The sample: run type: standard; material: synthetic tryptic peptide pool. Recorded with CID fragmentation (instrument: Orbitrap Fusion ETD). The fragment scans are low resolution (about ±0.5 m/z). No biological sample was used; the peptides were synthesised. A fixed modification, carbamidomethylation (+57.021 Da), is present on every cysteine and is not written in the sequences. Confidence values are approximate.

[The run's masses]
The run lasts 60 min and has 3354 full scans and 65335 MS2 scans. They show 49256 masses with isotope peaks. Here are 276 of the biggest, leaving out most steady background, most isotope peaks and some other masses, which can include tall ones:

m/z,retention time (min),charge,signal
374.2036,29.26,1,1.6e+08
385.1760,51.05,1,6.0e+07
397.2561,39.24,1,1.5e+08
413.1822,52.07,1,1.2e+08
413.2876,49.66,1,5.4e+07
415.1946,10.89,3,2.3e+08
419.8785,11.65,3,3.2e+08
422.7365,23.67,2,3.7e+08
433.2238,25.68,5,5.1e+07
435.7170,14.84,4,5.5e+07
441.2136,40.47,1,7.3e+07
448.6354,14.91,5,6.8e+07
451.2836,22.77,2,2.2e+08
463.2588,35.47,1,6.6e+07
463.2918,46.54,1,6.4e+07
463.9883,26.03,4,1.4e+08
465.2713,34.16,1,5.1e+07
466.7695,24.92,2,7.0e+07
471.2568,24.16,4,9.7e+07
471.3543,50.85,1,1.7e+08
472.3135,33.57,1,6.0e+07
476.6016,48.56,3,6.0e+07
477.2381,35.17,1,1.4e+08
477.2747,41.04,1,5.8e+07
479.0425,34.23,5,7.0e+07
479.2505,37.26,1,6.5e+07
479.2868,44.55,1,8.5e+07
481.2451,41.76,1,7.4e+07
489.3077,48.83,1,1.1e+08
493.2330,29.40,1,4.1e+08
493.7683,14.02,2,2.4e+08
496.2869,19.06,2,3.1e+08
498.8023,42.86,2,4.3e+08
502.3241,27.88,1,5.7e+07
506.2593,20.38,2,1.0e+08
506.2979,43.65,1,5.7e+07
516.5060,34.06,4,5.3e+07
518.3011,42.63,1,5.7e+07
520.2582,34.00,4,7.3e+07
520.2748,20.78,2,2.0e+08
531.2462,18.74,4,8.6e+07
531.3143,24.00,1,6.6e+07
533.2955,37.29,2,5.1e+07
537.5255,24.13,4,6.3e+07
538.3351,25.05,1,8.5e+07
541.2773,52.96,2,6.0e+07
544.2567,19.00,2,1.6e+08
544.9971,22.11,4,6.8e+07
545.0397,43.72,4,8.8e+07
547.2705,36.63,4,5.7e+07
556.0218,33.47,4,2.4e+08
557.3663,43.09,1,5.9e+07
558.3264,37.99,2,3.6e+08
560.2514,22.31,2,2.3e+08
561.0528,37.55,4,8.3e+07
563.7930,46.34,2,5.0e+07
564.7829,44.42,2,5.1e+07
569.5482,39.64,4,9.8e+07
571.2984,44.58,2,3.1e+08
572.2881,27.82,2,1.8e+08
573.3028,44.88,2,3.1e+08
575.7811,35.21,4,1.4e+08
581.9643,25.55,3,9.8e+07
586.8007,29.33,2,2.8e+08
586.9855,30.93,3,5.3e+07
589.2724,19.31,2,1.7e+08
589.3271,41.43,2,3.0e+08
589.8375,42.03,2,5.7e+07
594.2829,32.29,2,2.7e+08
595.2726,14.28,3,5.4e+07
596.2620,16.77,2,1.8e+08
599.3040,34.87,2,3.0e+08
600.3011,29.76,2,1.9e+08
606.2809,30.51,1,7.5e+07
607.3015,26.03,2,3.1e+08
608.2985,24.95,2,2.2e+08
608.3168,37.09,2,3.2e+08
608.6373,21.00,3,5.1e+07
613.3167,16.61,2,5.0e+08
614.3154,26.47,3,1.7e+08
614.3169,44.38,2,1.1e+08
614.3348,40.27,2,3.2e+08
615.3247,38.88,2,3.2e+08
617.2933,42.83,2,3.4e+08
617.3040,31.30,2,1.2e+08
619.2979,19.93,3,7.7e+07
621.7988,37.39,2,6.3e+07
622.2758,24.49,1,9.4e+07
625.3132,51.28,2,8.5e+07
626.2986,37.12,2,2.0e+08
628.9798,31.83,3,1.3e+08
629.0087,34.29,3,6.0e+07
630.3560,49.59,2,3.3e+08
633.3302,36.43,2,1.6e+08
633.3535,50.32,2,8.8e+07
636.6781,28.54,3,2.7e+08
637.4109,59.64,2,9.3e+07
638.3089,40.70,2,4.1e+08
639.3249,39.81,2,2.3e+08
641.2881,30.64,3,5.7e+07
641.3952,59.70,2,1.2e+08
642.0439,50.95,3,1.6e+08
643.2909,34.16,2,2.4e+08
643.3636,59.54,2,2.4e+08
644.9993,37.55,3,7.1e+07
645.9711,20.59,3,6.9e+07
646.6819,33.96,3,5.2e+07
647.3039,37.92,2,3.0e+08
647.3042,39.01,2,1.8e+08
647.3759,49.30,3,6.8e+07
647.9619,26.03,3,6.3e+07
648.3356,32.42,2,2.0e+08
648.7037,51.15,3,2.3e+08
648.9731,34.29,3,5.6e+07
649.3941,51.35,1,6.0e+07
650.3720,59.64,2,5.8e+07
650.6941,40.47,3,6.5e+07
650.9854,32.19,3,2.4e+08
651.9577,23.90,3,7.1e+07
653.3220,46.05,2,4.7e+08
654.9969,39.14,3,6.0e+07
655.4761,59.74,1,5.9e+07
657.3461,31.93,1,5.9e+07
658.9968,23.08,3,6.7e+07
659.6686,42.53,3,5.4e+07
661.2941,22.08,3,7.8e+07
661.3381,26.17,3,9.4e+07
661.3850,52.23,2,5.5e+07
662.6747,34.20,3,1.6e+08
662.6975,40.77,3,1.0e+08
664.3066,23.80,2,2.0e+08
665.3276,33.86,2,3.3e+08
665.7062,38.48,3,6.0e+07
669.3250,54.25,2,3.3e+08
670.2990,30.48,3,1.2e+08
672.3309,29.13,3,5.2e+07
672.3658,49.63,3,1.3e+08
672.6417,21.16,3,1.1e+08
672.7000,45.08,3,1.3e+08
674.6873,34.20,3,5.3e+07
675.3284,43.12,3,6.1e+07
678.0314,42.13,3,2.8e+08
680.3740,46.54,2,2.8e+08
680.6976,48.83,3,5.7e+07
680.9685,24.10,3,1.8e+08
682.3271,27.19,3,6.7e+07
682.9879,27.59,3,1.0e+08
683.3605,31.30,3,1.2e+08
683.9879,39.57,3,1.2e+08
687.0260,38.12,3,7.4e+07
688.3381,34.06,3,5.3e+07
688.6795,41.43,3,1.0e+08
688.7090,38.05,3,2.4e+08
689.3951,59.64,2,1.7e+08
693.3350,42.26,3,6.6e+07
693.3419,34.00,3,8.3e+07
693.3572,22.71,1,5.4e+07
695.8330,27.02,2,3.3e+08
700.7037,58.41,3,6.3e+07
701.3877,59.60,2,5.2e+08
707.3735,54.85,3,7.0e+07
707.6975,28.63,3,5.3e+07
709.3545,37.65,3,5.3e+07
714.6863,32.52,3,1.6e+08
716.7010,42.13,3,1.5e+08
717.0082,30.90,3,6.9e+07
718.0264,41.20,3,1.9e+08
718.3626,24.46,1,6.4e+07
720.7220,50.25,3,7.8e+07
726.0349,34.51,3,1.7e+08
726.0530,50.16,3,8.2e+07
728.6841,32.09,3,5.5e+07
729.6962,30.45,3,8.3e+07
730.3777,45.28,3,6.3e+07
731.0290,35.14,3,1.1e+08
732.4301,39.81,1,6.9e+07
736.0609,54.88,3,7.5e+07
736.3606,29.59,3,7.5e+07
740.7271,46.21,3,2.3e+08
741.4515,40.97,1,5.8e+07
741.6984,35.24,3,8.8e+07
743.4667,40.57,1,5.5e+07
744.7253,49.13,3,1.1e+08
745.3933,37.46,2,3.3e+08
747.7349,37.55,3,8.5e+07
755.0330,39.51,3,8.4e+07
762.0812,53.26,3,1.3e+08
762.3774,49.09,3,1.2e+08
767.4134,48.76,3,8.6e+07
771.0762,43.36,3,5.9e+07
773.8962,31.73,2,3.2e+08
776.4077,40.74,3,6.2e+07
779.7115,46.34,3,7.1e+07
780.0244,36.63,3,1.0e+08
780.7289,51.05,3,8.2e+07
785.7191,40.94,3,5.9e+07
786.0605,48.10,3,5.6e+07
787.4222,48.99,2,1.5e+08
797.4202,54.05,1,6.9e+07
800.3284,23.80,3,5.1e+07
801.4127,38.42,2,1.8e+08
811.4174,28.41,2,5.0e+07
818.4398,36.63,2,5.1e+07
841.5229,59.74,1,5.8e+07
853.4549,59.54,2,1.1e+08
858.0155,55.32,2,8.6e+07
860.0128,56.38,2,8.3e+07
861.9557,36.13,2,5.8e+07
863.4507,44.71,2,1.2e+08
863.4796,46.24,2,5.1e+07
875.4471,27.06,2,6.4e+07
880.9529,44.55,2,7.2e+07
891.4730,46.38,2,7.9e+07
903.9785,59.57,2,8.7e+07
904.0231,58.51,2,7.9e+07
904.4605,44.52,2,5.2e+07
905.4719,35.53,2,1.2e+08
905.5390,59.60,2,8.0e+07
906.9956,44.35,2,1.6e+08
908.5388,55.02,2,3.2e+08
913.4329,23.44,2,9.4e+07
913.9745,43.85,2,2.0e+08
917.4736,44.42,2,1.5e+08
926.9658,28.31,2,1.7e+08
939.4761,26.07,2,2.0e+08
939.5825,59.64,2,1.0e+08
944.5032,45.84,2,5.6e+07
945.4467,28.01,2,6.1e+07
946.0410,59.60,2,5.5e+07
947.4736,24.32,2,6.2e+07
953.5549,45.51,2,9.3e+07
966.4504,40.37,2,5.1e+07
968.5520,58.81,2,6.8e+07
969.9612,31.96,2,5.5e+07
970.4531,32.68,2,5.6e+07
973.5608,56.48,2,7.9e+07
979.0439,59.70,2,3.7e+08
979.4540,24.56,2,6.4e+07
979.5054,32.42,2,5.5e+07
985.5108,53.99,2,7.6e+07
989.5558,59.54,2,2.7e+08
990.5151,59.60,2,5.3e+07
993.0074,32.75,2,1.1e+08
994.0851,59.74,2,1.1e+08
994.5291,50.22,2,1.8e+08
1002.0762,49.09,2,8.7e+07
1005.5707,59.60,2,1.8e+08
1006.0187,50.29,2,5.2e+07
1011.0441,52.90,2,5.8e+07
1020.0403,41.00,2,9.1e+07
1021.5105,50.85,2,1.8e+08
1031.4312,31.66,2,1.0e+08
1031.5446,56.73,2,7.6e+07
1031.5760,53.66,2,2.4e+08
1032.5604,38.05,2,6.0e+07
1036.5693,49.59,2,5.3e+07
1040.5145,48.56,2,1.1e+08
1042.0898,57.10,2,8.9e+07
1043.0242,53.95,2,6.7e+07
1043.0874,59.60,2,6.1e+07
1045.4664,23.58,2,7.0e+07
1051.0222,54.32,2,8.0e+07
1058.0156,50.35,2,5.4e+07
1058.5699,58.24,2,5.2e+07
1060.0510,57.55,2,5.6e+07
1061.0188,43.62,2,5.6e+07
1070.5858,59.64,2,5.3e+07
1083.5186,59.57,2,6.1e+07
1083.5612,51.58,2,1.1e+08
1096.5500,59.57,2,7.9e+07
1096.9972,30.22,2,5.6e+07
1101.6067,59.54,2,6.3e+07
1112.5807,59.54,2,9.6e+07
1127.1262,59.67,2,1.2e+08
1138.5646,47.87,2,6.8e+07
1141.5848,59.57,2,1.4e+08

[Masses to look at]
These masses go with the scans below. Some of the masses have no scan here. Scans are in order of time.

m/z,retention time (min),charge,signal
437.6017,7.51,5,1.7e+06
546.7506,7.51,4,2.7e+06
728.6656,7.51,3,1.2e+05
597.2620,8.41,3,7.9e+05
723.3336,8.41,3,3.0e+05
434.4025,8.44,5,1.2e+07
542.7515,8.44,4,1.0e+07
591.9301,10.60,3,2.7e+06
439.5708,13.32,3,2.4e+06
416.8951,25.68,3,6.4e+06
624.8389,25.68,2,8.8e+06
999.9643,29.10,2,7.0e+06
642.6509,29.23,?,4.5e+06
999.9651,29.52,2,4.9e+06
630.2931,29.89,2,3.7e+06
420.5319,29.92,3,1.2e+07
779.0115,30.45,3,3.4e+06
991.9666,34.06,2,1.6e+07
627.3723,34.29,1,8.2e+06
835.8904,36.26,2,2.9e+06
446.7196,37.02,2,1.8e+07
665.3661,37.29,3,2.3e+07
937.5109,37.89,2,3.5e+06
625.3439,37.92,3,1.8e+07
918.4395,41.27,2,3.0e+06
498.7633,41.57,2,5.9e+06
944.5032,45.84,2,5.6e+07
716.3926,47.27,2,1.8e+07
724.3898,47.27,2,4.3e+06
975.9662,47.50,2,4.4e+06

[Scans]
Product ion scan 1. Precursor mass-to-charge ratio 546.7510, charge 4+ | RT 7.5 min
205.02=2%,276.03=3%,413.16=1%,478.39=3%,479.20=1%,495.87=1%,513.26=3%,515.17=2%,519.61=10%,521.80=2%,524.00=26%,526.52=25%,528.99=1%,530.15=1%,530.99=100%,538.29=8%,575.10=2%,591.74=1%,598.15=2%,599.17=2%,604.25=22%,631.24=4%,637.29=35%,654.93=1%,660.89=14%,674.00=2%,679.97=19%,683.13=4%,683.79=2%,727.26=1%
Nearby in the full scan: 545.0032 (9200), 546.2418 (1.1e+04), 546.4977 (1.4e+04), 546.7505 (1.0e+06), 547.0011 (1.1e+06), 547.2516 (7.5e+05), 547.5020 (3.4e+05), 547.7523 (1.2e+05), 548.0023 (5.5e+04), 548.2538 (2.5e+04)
Peak annotations:
575.10	y14+++
660.89	y17+++
679.97	y18+++
205.02	b2
538.29	y9-H2O++
604.25	y15+++ or b6-H2O
637.29	y16+++ or b17+++
Proposed peptide: M[+15.9949]GAVSCRQGQHTQQGEHTR, confident

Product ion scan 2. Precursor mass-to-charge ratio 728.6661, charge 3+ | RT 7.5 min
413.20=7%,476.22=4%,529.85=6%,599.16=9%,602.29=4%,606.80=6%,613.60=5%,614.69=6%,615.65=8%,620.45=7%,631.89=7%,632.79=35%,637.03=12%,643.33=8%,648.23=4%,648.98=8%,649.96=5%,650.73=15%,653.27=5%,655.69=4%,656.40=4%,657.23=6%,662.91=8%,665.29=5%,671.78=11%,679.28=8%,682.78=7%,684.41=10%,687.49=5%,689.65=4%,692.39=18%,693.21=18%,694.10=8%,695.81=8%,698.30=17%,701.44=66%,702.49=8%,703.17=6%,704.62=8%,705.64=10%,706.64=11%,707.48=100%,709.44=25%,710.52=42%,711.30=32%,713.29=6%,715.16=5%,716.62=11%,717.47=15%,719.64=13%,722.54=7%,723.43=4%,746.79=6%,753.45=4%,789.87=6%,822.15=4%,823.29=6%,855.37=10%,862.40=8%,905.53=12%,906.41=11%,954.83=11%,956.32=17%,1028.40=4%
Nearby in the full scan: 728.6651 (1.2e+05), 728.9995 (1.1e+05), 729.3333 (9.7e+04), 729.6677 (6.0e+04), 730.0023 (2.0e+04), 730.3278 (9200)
Peak annotations:
413.20	y3
599.16	y5
855.37	y7
956.32	y8
905.53	y15++
614.69	b11++
637.03	y16+++ or b17+++
954.83	y16++ or b17++
Proposed peptide: M[+15.9949]GAVSCRQGQHTQQGEHTR, fairly confident

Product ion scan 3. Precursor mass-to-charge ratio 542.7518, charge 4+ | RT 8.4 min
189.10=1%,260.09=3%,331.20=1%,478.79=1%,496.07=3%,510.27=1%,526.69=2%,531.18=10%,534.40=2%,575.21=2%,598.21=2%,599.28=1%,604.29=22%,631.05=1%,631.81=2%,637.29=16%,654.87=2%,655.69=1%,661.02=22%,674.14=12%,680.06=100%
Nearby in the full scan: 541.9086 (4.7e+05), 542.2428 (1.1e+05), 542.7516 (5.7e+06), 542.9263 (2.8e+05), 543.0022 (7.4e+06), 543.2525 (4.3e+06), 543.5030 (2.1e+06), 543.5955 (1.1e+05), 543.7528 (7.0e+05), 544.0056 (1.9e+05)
Relative to scan 1, this peptide measures about 16.00 Da lighter. The peaks in common include that scan's y14+++, y17+++ and y18+++.
Peak annotations:
575.21	y14+++
604.29	y15+++
637.29	y16+++
661.02	y17+++
680.06	y18+++
260.09	b3
674.14	y18-NH3+++ or y18-H2O+++
Proposed peptide: MGAVSCRQGQHTQQGEHTR, fairly confident

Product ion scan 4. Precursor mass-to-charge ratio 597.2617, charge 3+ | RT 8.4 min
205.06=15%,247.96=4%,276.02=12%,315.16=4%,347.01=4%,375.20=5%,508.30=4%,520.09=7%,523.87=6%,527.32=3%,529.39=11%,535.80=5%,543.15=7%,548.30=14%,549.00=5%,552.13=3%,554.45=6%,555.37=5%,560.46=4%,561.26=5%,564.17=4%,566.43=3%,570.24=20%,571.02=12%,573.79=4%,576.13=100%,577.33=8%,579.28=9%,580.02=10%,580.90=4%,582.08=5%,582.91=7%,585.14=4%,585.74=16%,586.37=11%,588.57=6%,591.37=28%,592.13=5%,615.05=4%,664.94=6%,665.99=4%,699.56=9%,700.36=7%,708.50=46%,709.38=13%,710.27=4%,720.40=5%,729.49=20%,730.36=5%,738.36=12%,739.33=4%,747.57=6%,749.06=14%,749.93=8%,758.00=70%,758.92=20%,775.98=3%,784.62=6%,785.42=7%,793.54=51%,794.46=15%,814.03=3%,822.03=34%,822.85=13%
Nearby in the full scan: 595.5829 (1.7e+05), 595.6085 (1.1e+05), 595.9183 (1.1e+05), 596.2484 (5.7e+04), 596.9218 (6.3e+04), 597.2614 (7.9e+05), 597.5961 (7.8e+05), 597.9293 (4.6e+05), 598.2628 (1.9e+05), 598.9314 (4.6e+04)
Peak annotations:
708.50	y12++
758.00	y13++
276.02	b3
375.20	b4
729.49	b13++
315.16	y3-H2O
749.06	y13-H2O++
205.06	y2 or b2
529.39	y14+++ or b14+++
548.30	y15+++ or b15+++
793.54	y14++ or b14++
822.03	y15++ or b15++
591.37	p-H2O+++
Proposed peptide: M[+15.9949]GAVSCRQGQHTQQGE, confident

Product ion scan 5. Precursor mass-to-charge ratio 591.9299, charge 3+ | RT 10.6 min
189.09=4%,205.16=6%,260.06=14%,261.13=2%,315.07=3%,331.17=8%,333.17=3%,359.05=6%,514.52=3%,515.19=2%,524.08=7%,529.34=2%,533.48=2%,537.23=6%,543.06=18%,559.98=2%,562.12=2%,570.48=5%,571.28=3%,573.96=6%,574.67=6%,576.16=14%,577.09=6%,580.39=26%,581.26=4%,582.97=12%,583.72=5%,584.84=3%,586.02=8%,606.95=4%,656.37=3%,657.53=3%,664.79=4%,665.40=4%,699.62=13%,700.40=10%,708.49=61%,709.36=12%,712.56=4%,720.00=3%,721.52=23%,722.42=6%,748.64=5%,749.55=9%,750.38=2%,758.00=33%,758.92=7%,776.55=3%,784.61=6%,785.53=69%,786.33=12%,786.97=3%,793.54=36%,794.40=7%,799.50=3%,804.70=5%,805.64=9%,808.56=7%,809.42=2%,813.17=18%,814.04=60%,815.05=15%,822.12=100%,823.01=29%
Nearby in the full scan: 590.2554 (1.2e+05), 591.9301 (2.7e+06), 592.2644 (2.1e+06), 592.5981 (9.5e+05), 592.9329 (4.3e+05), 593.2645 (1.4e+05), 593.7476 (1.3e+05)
Relative to scan 4, the neutral mass is about 16.00 Da lighter. Shared peaks include scan 4's y12++ and y13++. Shifted by that mass, divided by the ion's charge: that scan's b3 to 260.06, b4 to 359.05, b13++ to 721.52.
Peak annotations:
205.16	y2
333.17	y3
562.12	y5
664.79	y11++
708.49	y12++
758.00	y13++
793.54	y14++
822.12	y15++
189.09	b2
260.06	b3
359.05	b4
721.52	b13++
785.53	b14++
814.04	b15++
543.06	b15+++
586.02	p-H2O+++
Proposed peptide: MGAVSCRQGQHTQQGE, confident

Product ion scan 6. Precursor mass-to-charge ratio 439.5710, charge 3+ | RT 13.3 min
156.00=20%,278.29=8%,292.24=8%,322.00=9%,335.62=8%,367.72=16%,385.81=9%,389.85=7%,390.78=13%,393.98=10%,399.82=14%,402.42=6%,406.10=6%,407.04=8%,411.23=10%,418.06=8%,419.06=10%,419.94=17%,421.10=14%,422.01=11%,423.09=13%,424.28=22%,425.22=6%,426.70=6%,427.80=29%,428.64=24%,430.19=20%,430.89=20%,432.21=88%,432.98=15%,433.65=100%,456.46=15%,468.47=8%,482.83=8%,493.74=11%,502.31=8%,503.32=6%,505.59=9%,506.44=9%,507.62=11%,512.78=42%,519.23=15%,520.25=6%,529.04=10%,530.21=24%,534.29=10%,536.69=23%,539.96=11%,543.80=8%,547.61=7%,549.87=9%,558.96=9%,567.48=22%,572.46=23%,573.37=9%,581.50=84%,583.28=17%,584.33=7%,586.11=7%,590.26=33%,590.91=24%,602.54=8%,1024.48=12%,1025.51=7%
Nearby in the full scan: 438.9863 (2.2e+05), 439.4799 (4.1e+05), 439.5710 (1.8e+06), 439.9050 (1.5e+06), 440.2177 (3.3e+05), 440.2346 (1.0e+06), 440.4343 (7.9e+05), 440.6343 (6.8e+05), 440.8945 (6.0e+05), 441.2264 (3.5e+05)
Peak annotations:
156.00	y1
406.10	y3
519.23	y4
367.72	y6++
549.87	y9++
583.28	b5
292.24	b5++
335.62	b6++
399.82	b7++
456.46	b8++
1024.48	b9
512.78	b9++
581.50	b10++
390.78	b7-H2O++
572.46	b10-H2O++
433.65	p-H2O+++
520.25	y4 M+1
584.33	b5 M+1
1025.51	b9 M+1
Proposed peptide: AFRAHSQLIHH, confident

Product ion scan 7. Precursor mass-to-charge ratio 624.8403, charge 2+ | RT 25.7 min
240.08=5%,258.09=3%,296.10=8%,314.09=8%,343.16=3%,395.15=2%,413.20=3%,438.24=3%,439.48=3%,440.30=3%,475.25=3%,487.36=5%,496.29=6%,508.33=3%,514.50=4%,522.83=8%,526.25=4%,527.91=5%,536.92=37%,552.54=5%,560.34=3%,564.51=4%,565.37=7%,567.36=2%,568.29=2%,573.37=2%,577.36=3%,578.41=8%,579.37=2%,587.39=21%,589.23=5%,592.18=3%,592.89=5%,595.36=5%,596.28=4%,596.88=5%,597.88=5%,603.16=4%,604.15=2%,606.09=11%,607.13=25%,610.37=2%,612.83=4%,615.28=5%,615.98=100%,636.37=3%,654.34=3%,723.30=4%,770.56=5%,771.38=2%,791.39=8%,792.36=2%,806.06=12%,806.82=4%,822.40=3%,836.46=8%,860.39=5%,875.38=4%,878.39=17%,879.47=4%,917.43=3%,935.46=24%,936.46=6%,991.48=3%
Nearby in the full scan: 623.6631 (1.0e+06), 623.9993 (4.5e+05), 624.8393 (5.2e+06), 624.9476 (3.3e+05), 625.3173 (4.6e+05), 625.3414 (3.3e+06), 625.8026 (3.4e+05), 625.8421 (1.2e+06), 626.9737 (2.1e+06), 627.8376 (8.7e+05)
Peak annotations:
314.09	y3
413.20	y4
526.25	y5
654.34	y6
791.39	y7
878.39	y8
991.48	y9
258.09	b3
595.36	b6
723.30	b7
836.46	b8
935.46	b9
536.92	b10++
296.10	y3-H2O
395.15	y4-H2O
508.33	y5-H2O
636.37	y6-H2O
860.39	y8-H2O
240.08	b3-H2O
577.36	b6-H2O
917.43	b9-H2O
343.16	a4
587.39	b11++ or y11-H2O++
615.98	p-H2O++
792.36	y7 M+1
879.47	y8 M+1
936.46	b9 M+1
Proposed peptide: GSLISHQLVHTG, confident

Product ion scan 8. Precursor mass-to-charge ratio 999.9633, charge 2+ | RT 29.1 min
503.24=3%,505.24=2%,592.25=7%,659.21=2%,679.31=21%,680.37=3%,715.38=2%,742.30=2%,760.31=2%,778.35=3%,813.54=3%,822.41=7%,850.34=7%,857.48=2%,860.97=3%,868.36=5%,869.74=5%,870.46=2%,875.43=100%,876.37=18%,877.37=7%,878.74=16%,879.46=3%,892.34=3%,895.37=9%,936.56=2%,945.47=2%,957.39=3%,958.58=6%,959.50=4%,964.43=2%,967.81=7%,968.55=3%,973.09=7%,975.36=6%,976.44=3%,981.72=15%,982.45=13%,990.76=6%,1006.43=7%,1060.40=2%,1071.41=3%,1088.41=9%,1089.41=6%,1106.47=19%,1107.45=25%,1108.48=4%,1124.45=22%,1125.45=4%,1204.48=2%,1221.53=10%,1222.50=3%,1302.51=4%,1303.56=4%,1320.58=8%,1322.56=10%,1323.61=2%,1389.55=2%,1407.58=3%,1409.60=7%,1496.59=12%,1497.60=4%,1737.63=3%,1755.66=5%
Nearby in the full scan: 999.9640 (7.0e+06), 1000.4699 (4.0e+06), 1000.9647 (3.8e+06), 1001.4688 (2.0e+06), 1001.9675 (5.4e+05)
Peak annotations:
505.24	y4
592.25	y5
679.31	y6
875.43	y8
1006.43	y9
1107.45	y10
1322.56	y12
1409.60	y13
1496.59	y14
822.41	y15++
878.74	y16++
503.24	b4
892.34	b8
1124.45	b10
1320.58	b12
1407.58	b13
1755.66	b16
857.48	y8-H2O
659.21	b6-H2O
975.36	b9-H2O
1106.47	b10-H2O
1302.51	b12-H2O
1389.55	b13-H2O
1737.63	b16-H2O
1221.53	y11 or b11
680.37	y6 M+1
876.37	y8 M+1
1108.48	y10 M+1
1125.45	b10 M+1
1323.61	y12 M+1
1497.60	y14 M+1
Proposed peptide: IEIM[+15.9949]SSTNTMPVSSCTPK, confident

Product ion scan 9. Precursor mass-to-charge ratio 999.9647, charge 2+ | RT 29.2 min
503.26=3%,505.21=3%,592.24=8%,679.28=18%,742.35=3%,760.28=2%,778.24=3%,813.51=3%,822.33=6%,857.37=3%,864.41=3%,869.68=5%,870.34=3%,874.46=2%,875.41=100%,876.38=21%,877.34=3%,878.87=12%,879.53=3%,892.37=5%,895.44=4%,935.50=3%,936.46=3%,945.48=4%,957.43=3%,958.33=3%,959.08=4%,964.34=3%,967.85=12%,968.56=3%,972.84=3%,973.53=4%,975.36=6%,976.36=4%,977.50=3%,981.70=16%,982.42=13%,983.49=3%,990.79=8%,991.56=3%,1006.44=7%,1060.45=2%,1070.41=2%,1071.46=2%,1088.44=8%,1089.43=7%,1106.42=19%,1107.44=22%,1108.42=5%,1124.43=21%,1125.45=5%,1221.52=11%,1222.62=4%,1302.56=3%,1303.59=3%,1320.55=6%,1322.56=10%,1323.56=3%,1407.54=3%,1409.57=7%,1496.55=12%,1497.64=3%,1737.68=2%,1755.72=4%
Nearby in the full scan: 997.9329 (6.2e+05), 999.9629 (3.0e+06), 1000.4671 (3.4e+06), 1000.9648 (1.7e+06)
The same precursor as scan 8 and at about the same time. Recurring here: that scan's y8, y9, y10, y12, y13, y14, y15++ and y16++.
Peak annotations:
505.21	y4
592.24	y5
679.28	y6
875.41	y8
1006.44	y9
1107.44	y10
1322.56	y12
1409.57	y13
1496.55	y14
822.33	y15++
878.87	y16++
503.26	b4
892.37	b8
1124.43	b10
1320.55	b12
1407.54	b13
1755.72	b16
857.37	y8-H2O
874.46	b8-H2O
975.36	b9-H2O
1106.42	b10-H2O
1302.56	b12-H2O
1303.59	b12-NH3
1737.68	b16-H2O
864.41	a8
1221.52	y11 or b11
990.79	p-H2O++
876.38	y8 M+1
1108.42	y10 M+1
1125.45	b10 M+1
1323.56	y12 M+1
1497.64	y14 M+1
Proposed peptide: IEIM[+15.9949]SSTNTMPVSSCTPK, confident

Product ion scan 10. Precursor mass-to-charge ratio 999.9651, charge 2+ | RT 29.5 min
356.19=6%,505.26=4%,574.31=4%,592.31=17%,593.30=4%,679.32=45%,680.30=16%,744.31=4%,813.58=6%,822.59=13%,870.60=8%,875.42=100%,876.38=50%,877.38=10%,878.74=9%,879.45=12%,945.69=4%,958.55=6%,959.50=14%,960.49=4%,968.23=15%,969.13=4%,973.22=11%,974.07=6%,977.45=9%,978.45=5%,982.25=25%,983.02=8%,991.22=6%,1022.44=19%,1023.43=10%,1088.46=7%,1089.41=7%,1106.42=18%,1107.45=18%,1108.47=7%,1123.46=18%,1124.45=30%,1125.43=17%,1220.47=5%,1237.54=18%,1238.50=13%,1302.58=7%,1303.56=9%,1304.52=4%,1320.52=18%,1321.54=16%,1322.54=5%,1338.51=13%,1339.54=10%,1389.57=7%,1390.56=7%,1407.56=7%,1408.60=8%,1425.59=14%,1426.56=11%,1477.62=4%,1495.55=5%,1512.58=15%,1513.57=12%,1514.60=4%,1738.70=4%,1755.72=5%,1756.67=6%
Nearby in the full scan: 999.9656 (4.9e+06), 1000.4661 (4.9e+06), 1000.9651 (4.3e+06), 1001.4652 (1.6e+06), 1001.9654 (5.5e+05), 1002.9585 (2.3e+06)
The same precursor as scan 9 and at about the same time. A modification may sit on another residue here, which would move the fragments between the two sites. Recurring here: that scan's b10, b16, y4, y5, y6, y8, y15++ and y16++.
Peak annotations:
505.26	y4
592.31	y5
679.32	y6
875.42	y8
1022.44	y9
1123.46	y10
1237.54	y11
1338.51	y12
1425.59	y13
1512.58	y14
822.59	y15++
1756.67	y16
878.74	y16++
356.19	b3
977.45	b9
1124.45	b10
1755.72	b16
1220.47	y11-NH3
1408.60	y13-NH3
1495.55	y14-NH3
744.31	b7-H2O
959.50	b9-H2O
1302.58	b12-H2O
1303.56	b12-NH3
1389.57	b13-H2O
1390.56	b13-NH3
1477.62	b14-NH3
1106.42	b10-H2O or y10-NH3
1320.52	b12 or y12-H2O
593.30	y5 M+1
680.30	y6 M+1
978.45	b9 M+1
1023.43	y9 M+1
1125.43	b10 M+1
1238.50	y11 M+1
1304.52	b12-NH3 M+1
1339.54	y12 M+1
1426.56	y13 M+1
1513.57	y14 M+1
Proposed peptide: IEIMSSTNTM[+15.9949]PVSSCTPK, confident

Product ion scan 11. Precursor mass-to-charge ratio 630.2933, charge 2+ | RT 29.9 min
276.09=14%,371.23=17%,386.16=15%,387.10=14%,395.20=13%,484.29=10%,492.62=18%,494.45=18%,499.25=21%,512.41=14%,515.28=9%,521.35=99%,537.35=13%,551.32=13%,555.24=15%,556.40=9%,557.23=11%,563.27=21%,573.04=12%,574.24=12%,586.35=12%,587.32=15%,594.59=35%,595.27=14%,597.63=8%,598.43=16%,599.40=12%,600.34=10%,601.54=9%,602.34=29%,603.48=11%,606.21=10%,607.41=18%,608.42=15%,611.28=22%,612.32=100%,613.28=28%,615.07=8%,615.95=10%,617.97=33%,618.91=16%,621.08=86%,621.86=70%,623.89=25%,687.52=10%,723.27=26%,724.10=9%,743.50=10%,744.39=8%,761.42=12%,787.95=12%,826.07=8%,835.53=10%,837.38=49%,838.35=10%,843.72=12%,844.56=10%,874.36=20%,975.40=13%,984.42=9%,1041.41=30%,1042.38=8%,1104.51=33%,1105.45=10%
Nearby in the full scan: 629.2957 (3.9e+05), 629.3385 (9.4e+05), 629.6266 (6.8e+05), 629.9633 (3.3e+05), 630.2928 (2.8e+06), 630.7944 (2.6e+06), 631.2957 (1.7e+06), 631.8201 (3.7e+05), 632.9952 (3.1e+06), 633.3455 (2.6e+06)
Peak annotations:
386.16	y3
499.25	y4
723.27	y6
837.38	y7
984.42	y8
1041.41	y9
521.35	y9++
594.59	y10++
276.09	b3
537.35	b5
761.42	b7
874.36	b8
975.40	b9
1104.51	b10
606.21	b6-H2O
395.20	a4
621.08	p-H2O++
724.10	y6 M+1
838.35	y7 M+1
1042.38	y9 M+1
1105.45	b10 M+1
Proposed peptide: AFGFNSHLTEH, confident

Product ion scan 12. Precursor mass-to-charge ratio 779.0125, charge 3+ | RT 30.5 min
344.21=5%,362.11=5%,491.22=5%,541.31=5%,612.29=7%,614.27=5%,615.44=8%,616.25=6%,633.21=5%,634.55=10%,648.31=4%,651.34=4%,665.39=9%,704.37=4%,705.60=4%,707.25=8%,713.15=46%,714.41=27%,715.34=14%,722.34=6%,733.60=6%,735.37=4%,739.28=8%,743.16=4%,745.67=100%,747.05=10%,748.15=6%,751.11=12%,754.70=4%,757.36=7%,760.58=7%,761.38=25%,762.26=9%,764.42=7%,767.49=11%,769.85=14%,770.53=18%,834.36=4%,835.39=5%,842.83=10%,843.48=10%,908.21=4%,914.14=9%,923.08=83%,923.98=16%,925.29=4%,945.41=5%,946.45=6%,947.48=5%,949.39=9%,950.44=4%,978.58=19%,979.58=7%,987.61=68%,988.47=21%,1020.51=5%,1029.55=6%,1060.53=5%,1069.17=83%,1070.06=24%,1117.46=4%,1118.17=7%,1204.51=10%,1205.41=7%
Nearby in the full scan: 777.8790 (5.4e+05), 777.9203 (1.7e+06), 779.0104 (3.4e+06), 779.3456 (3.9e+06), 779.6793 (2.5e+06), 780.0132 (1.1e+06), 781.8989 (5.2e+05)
Peak annotations:
665.39	y6
541.31	y9++
634.55	y11++
714.41	y12++
842.83	y14++
923.08	y15++
987.61	y16++
1069.17	y17++
713.15	y17+++
1117.46	y18++
745.67	y18+++
362.11	b3
491.22	b4
651.34	b5
908.21	b7
648.31	y6-NH3
769.85	y13-H2O++
914.14	y15-H2O++
978.58	y16-H2O++
633.21	b5-H2O
761.38	b6-H2O or y7-NH3
Proposed peptide: TPYECQECGERFICGSTLK, confident

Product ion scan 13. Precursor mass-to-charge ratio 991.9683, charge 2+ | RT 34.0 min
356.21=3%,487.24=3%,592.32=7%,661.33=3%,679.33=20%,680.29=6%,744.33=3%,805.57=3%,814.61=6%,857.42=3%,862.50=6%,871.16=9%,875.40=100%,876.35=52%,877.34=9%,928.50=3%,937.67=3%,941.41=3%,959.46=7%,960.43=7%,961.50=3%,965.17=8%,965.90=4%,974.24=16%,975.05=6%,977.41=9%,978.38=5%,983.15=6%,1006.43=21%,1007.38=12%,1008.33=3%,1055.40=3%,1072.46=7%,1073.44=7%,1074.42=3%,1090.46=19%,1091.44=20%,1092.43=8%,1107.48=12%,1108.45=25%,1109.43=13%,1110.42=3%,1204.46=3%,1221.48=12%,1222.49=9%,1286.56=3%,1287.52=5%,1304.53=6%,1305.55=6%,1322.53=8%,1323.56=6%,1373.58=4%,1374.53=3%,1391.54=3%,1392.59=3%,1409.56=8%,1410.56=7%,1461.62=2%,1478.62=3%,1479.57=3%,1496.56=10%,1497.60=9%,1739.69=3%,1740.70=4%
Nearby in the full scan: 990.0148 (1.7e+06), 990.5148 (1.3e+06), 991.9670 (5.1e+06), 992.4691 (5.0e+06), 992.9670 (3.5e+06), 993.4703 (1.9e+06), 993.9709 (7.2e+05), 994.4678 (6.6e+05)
Compared with scan 8, the neutral mass is about 15.99 Da lighter. Recurring here: that scan's y5, y6, y8, y9, y10, y12, y13 and y14. Moved by the same mass, divided by the ion's charge: that scan's b4 to 487.24, b10 to 1108.45, b16 to 1739.69, y16++ to 871.16.
Peak annotations:
592.32	y5
679.33	y6
875.40	y8
1006.43	y9
1107.48	y10
1221.48	y11
1322.53	y12
1409.56	y13
1496.56	y14
1740.70	y16
871.16	y16++
356.21	b3
487.24	b4
977.41	b9
1108.45	b10
1739.69	b16
857.42	y8-H2O
1204.46	y11-NH3
1305.55	y12-NH3
1392.59	y13-NH3
1479.57	y14-NH3
744.33	b7-H2O
959.46	b9-H2O
1091.44	b10-NH3
1286.56	b12-H2O
1287.52	b12-NH3
1373.58	b13-H2O
1461.62	b14-NH3
1090.46	b10-H2O or y10-NH3
680.29	y6 M+1
978.38	b9 M+1
1007.38	y9 M+1
1092.43	b10-NH3 M+1
1109.43	b10 M+1
1222.49	y11 M+1
1323.56	y12 M+1
1410.56	y13 M+1
1497.60	y14 M+1
Proposed peptide: IEIMSSTNTMPVSSCTPK, confident

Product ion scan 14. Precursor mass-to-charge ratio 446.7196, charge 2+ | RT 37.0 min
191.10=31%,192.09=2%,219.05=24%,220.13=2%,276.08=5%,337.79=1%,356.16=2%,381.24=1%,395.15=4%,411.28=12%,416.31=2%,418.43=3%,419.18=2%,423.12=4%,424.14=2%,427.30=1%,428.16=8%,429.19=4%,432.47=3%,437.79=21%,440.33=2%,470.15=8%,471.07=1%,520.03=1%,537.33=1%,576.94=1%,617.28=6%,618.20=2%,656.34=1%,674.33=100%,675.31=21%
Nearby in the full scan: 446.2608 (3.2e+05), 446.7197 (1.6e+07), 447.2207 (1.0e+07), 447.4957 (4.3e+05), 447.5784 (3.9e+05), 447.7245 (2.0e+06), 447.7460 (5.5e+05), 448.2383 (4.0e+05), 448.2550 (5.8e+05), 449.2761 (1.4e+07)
Against scan 11, this peptide measures about 367.15 Da lighter. Recurring here: that scan's b3. Shifted by that mass, divided by the ion's charge: scan 11's y7 to 470.15 (y4 here), y8 to 617.28 (y5 here), y9 to 674.33 (y6 here), y10++ to 411.28 (y7++ here).
Peak annotations:
470.15	y4
617.28	y5
674.33	y6
411.28	y7++
219.05	b2
276.08	b3
423.12	b4
191.10	a2
395.15	a4
437.79	p-H2O++
471.07	y4 M+1
618.20	y5 M+1
675.31	y6 M+1
Proposed peptide: AFGFNSHL, confident

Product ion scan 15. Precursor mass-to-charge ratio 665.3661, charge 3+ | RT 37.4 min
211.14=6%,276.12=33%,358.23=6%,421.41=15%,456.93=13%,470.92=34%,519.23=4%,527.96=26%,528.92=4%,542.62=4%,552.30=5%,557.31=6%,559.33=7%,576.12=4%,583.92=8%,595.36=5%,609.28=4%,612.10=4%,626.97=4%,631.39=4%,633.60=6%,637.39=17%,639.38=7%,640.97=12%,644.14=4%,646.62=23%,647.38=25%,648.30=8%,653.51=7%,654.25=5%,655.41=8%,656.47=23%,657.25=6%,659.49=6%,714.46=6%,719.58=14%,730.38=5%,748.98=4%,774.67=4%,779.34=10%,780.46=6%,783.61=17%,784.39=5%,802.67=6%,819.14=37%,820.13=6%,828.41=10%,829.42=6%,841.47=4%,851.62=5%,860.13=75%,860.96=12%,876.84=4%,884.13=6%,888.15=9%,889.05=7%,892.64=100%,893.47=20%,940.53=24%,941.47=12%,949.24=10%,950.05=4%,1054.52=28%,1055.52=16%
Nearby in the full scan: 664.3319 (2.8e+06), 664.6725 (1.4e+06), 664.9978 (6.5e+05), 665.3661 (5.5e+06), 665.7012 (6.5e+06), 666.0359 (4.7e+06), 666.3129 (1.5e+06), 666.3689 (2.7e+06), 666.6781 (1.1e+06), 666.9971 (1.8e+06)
Peak annotations:
276.12	y2
714.46	y6
828.41	y8
1054.52	y10
527.96	y10++
655.41	y12++
719.58	y13++
783.61	y14++
819.14	y15++
892.64	y16++
949.24	y17++
211.14	b2
358.23	b3
557.31	b5
841.47	b7
421.41	b7++
940.53	b8
470.92	b8++
583.92	b10++
640.97	b12++
802.67	b15++
860.13	b16++
829.42	y8 M+1
941.47	b8 M+1
1055.52	y10 M+1
Proposed peptide: PLFAQQRVPEGGPLLDTR, confident

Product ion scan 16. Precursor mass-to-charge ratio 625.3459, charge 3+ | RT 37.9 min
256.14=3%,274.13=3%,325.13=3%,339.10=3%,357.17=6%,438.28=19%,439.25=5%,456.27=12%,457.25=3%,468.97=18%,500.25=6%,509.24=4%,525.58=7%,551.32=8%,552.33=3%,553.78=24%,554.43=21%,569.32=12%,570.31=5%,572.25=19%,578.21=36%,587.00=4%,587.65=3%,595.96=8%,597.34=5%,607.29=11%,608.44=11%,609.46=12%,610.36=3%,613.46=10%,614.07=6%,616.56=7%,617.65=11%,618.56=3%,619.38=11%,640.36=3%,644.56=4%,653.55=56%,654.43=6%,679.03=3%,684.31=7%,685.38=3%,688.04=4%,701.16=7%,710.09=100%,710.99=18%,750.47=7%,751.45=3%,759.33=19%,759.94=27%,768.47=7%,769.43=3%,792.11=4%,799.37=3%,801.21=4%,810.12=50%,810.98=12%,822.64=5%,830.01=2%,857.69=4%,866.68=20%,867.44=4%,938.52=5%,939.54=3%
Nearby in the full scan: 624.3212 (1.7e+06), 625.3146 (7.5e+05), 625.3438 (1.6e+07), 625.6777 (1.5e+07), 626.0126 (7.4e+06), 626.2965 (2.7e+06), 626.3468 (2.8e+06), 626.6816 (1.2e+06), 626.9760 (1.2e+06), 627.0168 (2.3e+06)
Peak annotations:
274.13	y2
500.25	y4
684.31	y6
799.37	y7
468.97	y8++
553.78	y10++
617.65	y11++
653.55	y12++
710.09	y13++
759.33	y14++
810.12	y15++
866.68	y16++
578.21	y16+++
357.17	b4
456.27	b5
569.32	b6
640.36	b7
768.47	b8
938.52	b10
688.04	b14++
438.28	b5-H2O
551.32	b6-H2O
619.38	p-H2O+++
439.25	b5-H2O M+1
457.25	b5 M+1
552.33	b6-H2O M+1
685.38	y6 M+1
769.43	b8 M+1
939.54	b10 M+1
Proposed peptide: AALTVLAQGLHDPSPEVR, confident

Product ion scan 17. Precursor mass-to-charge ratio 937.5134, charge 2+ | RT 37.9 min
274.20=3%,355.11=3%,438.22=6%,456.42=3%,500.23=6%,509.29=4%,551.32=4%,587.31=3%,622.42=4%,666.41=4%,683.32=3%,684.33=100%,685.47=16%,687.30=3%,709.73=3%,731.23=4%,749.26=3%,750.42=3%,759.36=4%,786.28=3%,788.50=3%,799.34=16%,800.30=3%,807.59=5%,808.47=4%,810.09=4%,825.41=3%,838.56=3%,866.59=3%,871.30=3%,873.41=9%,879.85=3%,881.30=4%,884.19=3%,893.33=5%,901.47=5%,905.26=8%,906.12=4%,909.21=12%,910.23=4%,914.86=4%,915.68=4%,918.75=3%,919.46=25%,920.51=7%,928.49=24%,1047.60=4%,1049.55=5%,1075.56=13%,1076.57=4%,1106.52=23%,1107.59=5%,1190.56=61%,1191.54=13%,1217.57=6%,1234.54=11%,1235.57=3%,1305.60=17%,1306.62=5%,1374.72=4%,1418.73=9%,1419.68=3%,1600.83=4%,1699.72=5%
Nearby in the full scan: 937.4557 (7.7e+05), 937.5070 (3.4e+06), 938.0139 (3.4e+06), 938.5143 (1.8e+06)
Same neutral mass as scan 16, at another charge and at about the same time. Shared peaks include that scan's y2, y4, y6, y7, y13++, y14++, y15++ and y16++.
Peak annotations:
274.20	y2
500.23	y4
587.31	y5
684.33	y6
799.34	y7
1049.55	y9
1106.52	y10
1234.54	y11
1305.60	y12
1418.73	y13
709.73	y13++
759.36	y14++
810.09	y15++
866.59	y16++
825.41	b9
1075.56	b11
1190.56	b12
1374.72	b14
1699.72	b17
919.46	y8-NH3
1217.57	y11-NH3
438.22	b5-H2O
551.32	b6-H2O
622.42	b7-H2O
1047.60	a11
928.49	p-H2O++
685.47	y6 M+1
800.30	y7 M+1
1076.57	b11 M+1
1107.59	y10 M+1
1191.54	b12 M+1
1235.57	y11 M+1
1306.62	y12 M+1
1419.68	y13 M+1
Proposed peptide: AALTVLAQGLHDPSPEVR, confident

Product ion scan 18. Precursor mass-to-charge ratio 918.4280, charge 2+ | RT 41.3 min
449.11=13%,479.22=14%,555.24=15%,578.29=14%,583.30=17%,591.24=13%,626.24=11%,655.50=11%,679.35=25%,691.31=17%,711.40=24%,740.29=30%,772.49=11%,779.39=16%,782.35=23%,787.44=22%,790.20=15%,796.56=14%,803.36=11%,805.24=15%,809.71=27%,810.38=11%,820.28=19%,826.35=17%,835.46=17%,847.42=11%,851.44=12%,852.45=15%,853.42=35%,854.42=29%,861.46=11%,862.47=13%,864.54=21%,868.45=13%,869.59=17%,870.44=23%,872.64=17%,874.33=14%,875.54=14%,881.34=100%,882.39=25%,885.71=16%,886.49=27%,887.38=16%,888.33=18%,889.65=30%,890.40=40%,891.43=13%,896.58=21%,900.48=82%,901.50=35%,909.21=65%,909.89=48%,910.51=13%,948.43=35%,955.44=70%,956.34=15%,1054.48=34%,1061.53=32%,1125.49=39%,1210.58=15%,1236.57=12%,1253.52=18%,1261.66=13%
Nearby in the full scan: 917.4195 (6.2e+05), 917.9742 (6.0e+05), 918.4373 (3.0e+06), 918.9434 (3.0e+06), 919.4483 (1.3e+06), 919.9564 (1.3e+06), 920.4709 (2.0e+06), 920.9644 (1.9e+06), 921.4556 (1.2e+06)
Peak annotations:
449.11	y4
578.29	y5
691.31	y6
820.28	y7
948.43	y8
1061.53	y9
1261.66	y11
888.33	b8
803.36	y7-NH3
870.44	b8-H2O
909.21	p-H2O++
Proposed peptide: ENESDSLIQELETSNK, confident

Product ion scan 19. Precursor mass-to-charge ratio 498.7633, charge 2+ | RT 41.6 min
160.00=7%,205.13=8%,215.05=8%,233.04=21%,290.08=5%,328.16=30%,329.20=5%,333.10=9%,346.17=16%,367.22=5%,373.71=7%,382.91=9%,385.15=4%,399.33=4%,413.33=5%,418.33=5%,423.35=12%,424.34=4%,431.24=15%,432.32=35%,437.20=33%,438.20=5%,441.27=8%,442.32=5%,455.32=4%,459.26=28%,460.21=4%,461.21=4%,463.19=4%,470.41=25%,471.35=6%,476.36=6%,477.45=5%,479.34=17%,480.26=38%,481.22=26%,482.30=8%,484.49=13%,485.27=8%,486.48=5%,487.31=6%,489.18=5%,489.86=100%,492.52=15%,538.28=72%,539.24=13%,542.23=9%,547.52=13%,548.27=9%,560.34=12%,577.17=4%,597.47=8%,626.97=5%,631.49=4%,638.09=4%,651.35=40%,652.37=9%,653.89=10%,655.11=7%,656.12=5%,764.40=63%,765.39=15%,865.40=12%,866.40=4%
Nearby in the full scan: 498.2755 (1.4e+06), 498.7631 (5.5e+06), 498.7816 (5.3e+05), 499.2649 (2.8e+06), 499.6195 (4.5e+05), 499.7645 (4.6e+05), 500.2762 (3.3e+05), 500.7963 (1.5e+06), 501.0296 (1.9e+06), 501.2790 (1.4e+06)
Peak annotations:
290.08	y2
437.20	y3
538.28	y4
651.35	y5
764.40	y6
382.91	y6++
865.40	y7
233.04	b2
346.17	b3
459.26	b4
560.34	b5
432.32	b7++
215.05	b2-H2O
328.16	b3-H2O
441.27	b4-H2O
542.23	b5-H2O
205.13	a2
431.24	a4
489.86	p-H2O++
438.20	y3 M+1
460.21	b4 M+1
539.24	y4 M+1
652.37	y5 M+1
765.39	y6 M+1
866.40	y7 M+1
Proposed peptide: MTLLTFRD, confident

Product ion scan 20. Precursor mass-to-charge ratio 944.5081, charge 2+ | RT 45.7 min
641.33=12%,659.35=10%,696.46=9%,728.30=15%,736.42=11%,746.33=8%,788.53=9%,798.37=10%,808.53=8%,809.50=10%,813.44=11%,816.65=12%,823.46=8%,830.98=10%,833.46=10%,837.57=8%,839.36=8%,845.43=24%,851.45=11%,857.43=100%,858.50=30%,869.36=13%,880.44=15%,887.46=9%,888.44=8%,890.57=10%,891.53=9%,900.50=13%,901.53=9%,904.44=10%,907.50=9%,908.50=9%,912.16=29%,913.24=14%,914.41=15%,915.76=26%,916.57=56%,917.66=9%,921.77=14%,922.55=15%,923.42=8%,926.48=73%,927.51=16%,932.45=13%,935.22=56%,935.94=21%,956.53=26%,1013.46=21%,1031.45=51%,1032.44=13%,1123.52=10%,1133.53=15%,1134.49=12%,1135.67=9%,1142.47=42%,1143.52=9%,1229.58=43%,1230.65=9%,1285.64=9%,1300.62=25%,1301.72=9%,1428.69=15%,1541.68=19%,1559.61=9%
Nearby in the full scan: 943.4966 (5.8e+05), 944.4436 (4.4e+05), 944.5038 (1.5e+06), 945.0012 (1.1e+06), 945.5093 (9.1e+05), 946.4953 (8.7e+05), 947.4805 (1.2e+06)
Peak annotations:
857.43	y7
956.53	y8
1142.47	y10
1229.58	y11
1300.62	y12
1428.69	y14
788.53	y15++
845.43	y17++
659.35	b8
746.33	b9
932.45	b11
1031.45	b12
1541.68	b16
641.33	b8-H2O
728.30	b9-H2O
914.41	b11-H2O
1013.46	b12-H2O
904.44	a11
935.22	p-H2O++
858.50	y7 M+1
1032.44	b12 M+1
1143.52	y10 M+1
1230.65	y11 M+1
1301.72	y12 M+1
Proposed peptide: VVGGFGAASGEVPWQVSLK, fairly confident

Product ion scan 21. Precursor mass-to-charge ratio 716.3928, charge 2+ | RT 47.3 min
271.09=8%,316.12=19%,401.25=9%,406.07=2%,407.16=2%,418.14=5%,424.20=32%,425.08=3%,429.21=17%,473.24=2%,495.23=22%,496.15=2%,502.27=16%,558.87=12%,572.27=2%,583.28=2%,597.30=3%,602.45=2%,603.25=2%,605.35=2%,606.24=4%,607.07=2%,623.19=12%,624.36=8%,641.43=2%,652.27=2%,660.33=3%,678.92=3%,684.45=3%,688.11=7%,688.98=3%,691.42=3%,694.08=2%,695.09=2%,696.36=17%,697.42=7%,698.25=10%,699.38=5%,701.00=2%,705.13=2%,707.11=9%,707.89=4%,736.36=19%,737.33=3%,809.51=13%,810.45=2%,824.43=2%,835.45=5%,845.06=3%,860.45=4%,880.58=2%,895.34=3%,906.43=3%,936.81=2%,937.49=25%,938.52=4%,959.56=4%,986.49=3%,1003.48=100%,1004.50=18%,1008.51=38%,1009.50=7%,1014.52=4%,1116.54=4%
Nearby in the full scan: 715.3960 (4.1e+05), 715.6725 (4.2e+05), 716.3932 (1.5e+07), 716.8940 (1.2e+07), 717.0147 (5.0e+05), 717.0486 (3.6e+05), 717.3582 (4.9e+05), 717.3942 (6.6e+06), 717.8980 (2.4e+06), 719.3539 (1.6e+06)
Peak annotations:
424.20	y4
495.23	y5
623.19	y6
736.36	y7
835.45	y8
418.14	y8++
906.43	y9
1003.48	y10
502.27	y10++
1116.54	y11
558.87	y11++
316.12	b3
429.21	b4
597.30	b6
696.36	b7
809.51	b8
937.49	b9
1008.51	b10
407.16	y4-NH3
606.24	y6-NH3
986.49	y10-NH3
401.25	a4
707.11	p-H2O++
425.08	y4 M+1
496.15	y5 M+1
607.07	y6-NH3 M+1
697.42	b7 M+1
737.33	y7 M+1
810.45	b8 M+1
938.52	b9 M+1
1004.50	y10 M+1
1009.50	b10 M+1
Proposed peptide: ALMLPAVLQAPGNH, confident

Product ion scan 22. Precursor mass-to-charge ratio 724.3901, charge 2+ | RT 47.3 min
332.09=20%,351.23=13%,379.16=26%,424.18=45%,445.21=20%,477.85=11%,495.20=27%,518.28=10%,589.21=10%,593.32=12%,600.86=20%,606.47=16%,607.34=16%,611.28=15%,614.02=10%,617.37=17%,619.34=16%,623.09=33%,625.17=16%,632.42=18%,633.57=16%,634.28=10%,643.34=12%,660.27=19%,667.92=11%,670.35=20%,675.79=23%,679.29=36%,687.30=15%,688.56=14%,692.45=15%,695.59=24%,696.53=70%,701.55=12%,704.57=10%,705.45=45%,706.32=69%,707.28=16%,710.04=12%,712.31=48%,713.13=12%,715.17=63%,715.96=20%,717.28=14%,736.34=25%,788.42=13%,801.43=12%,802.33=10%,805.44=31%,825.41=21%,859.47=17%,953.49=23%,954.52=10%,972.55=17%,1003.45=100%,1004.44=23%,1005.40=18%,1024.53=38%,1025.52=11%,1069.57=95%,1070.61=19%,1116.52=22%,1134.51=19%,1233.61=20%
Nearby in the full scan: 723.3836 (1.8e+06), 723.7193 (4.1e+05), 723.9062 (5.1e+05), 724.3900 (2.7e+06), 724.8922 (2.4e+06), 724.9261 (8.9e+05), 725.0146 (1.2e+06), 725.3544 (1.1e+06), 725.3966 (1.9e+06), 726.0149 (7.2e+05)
Relative to scan 21, the neutral mass is about 15.99 Da heavier. The peaks in common include scan 21's y4, y5, y6, y7, y10 and y11. Shifted by that mass: that scan's b3 to 332.09, b4 to 445.21, b7 to 712.31, b8 to 825.41, b9 to 953.49.
Peak annotations:
424.18	y4
495.20	y5
623.09	y6
736.34	y7
1003.45	y10
1116.52	y11
632.42	y12++
332.09	b3
445.21	b4
712.31	b7
825.41	b8
953.49	b9
1024.53	b10
715.17	p-H2O++
713.13	b7 M+1
954.52	b9 M+1
1004.44	y10 M+1
1025.52	b10 M+1
Proposed peptide: ALM[+15.9949]LPAVLQAPGNH, confident

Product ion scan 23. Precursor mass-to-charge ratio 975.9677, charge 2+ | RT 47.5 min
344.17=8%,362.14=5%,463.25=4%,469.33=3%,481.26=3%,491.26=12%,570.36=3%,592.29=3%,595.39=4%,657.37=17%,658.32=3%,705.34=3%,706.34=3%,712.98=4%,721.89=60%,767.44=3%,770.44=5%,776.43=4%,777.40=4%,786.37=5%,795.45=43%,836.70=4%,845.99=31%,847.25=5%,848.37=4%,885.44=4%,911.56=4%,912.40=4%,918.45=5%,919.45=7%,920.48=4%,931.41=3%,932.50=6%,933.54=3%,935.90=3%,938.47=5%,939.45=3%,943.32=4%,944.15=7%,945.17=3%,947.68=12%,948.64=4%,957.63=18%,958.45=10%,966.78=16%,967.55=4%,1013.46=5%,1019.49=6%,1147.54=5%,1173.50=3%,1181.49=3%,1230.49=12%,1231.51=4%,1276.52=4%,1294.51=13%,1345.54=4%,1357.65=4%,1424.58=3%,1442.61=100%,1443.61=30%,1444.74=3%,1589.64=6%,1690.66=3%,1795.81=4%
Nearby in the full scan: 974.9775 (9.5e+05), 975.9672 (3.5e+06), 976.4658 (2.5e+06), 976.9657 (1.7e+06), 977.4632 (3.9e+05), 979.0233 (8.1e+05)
Peak annotations:
469.33	y4
570.36	y5
657.37	y6
770.44	y7
885.44	y8
1013.46	y9
1173.50	y10
1230.49	y11
1345.54	y12
1442.61	y13
721.89	y13++
1589.64	y14
795.45	y14++
1690.66	y15
845.99	y15++
362.14	b3
938.47	b8
1181.49	b10
1294.51	b11
1795.81	b16
1424.58	y13-H2O
344.17	b3-H2O
491.26	b4-H2O
1276.52	b11-H2O
481.26	a4
966.78	p-H2O++
658.32	y6 M+1
939.45	b8 M+1
1231.51	y11 M+1
1443.61	y13 M+1
Proposed peptide: FITFPDGCQDISTSLIH, confident

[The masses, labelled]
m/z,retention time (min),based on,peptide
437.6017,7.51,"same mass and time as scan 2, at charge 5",M[+15.9949]GAVSCRQGQHTQQGEHTR
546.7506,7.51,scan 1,M[+15.9949]GAVSCRQGQHTQQGEHTR
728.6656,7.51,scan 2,M[+15.9949]GAVSCRQGQHTQQGEHTR
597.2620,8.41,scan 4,M[+15.9949]GAVSCRQGQHTQQGE
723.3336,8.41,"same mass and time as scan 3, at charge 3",MGAVSCRQGQHTQQGEHTR
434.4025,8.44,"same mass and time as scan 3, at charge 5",MGAVSCRQGQHTQQGEHTR
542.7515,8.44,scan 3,MGAVSCRQGQHTQQGEHTR
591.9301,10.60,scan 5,MGAVSCRQGQHTQQGE
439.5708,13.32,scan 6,AFRAHSQLIHH
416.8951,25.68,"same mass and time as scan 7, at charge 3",GSLISHQLVHTG
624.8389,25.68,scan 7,GSLISHQLVHTG
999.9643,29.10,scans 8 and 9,IEIM[+15.9949]SSTNTMPVSSCTPK
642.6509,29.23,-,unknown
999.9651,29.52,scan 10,IEIMSSTNTM[+15.9949]PVSSCTPK
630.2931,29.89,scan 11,AFGFNSHLTEH
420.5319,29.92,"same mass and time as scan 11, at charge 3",AFGFNSHLTEH
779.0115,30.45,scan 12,TPYECQECGERFICGSTLK
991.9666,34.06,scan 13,IEIMSSTNTMPVSSCTPK
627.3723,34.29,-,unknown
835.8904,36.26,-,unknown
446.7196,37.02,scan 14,AFGFNSHL
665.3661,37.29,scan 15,PLFAQQRVPEGGPLLDTR
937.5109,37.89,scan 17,AALTVLAQGLHDPSPEVR
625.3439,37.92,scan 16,AALTVLAQGLHDPSPEVR
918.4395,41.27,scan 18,ENESDSLIQELETSNK
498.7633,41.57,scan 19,MTLLTFRD
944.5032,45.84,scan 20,VVGGFGAASGEVPWQVSLK
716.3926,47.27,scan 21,ALMLPAVLQAPGNH
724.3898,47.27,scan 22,ALM[+15.9949]LPAVLQAPGNH
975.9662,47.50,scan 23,FITFPDGCQDISTSLIH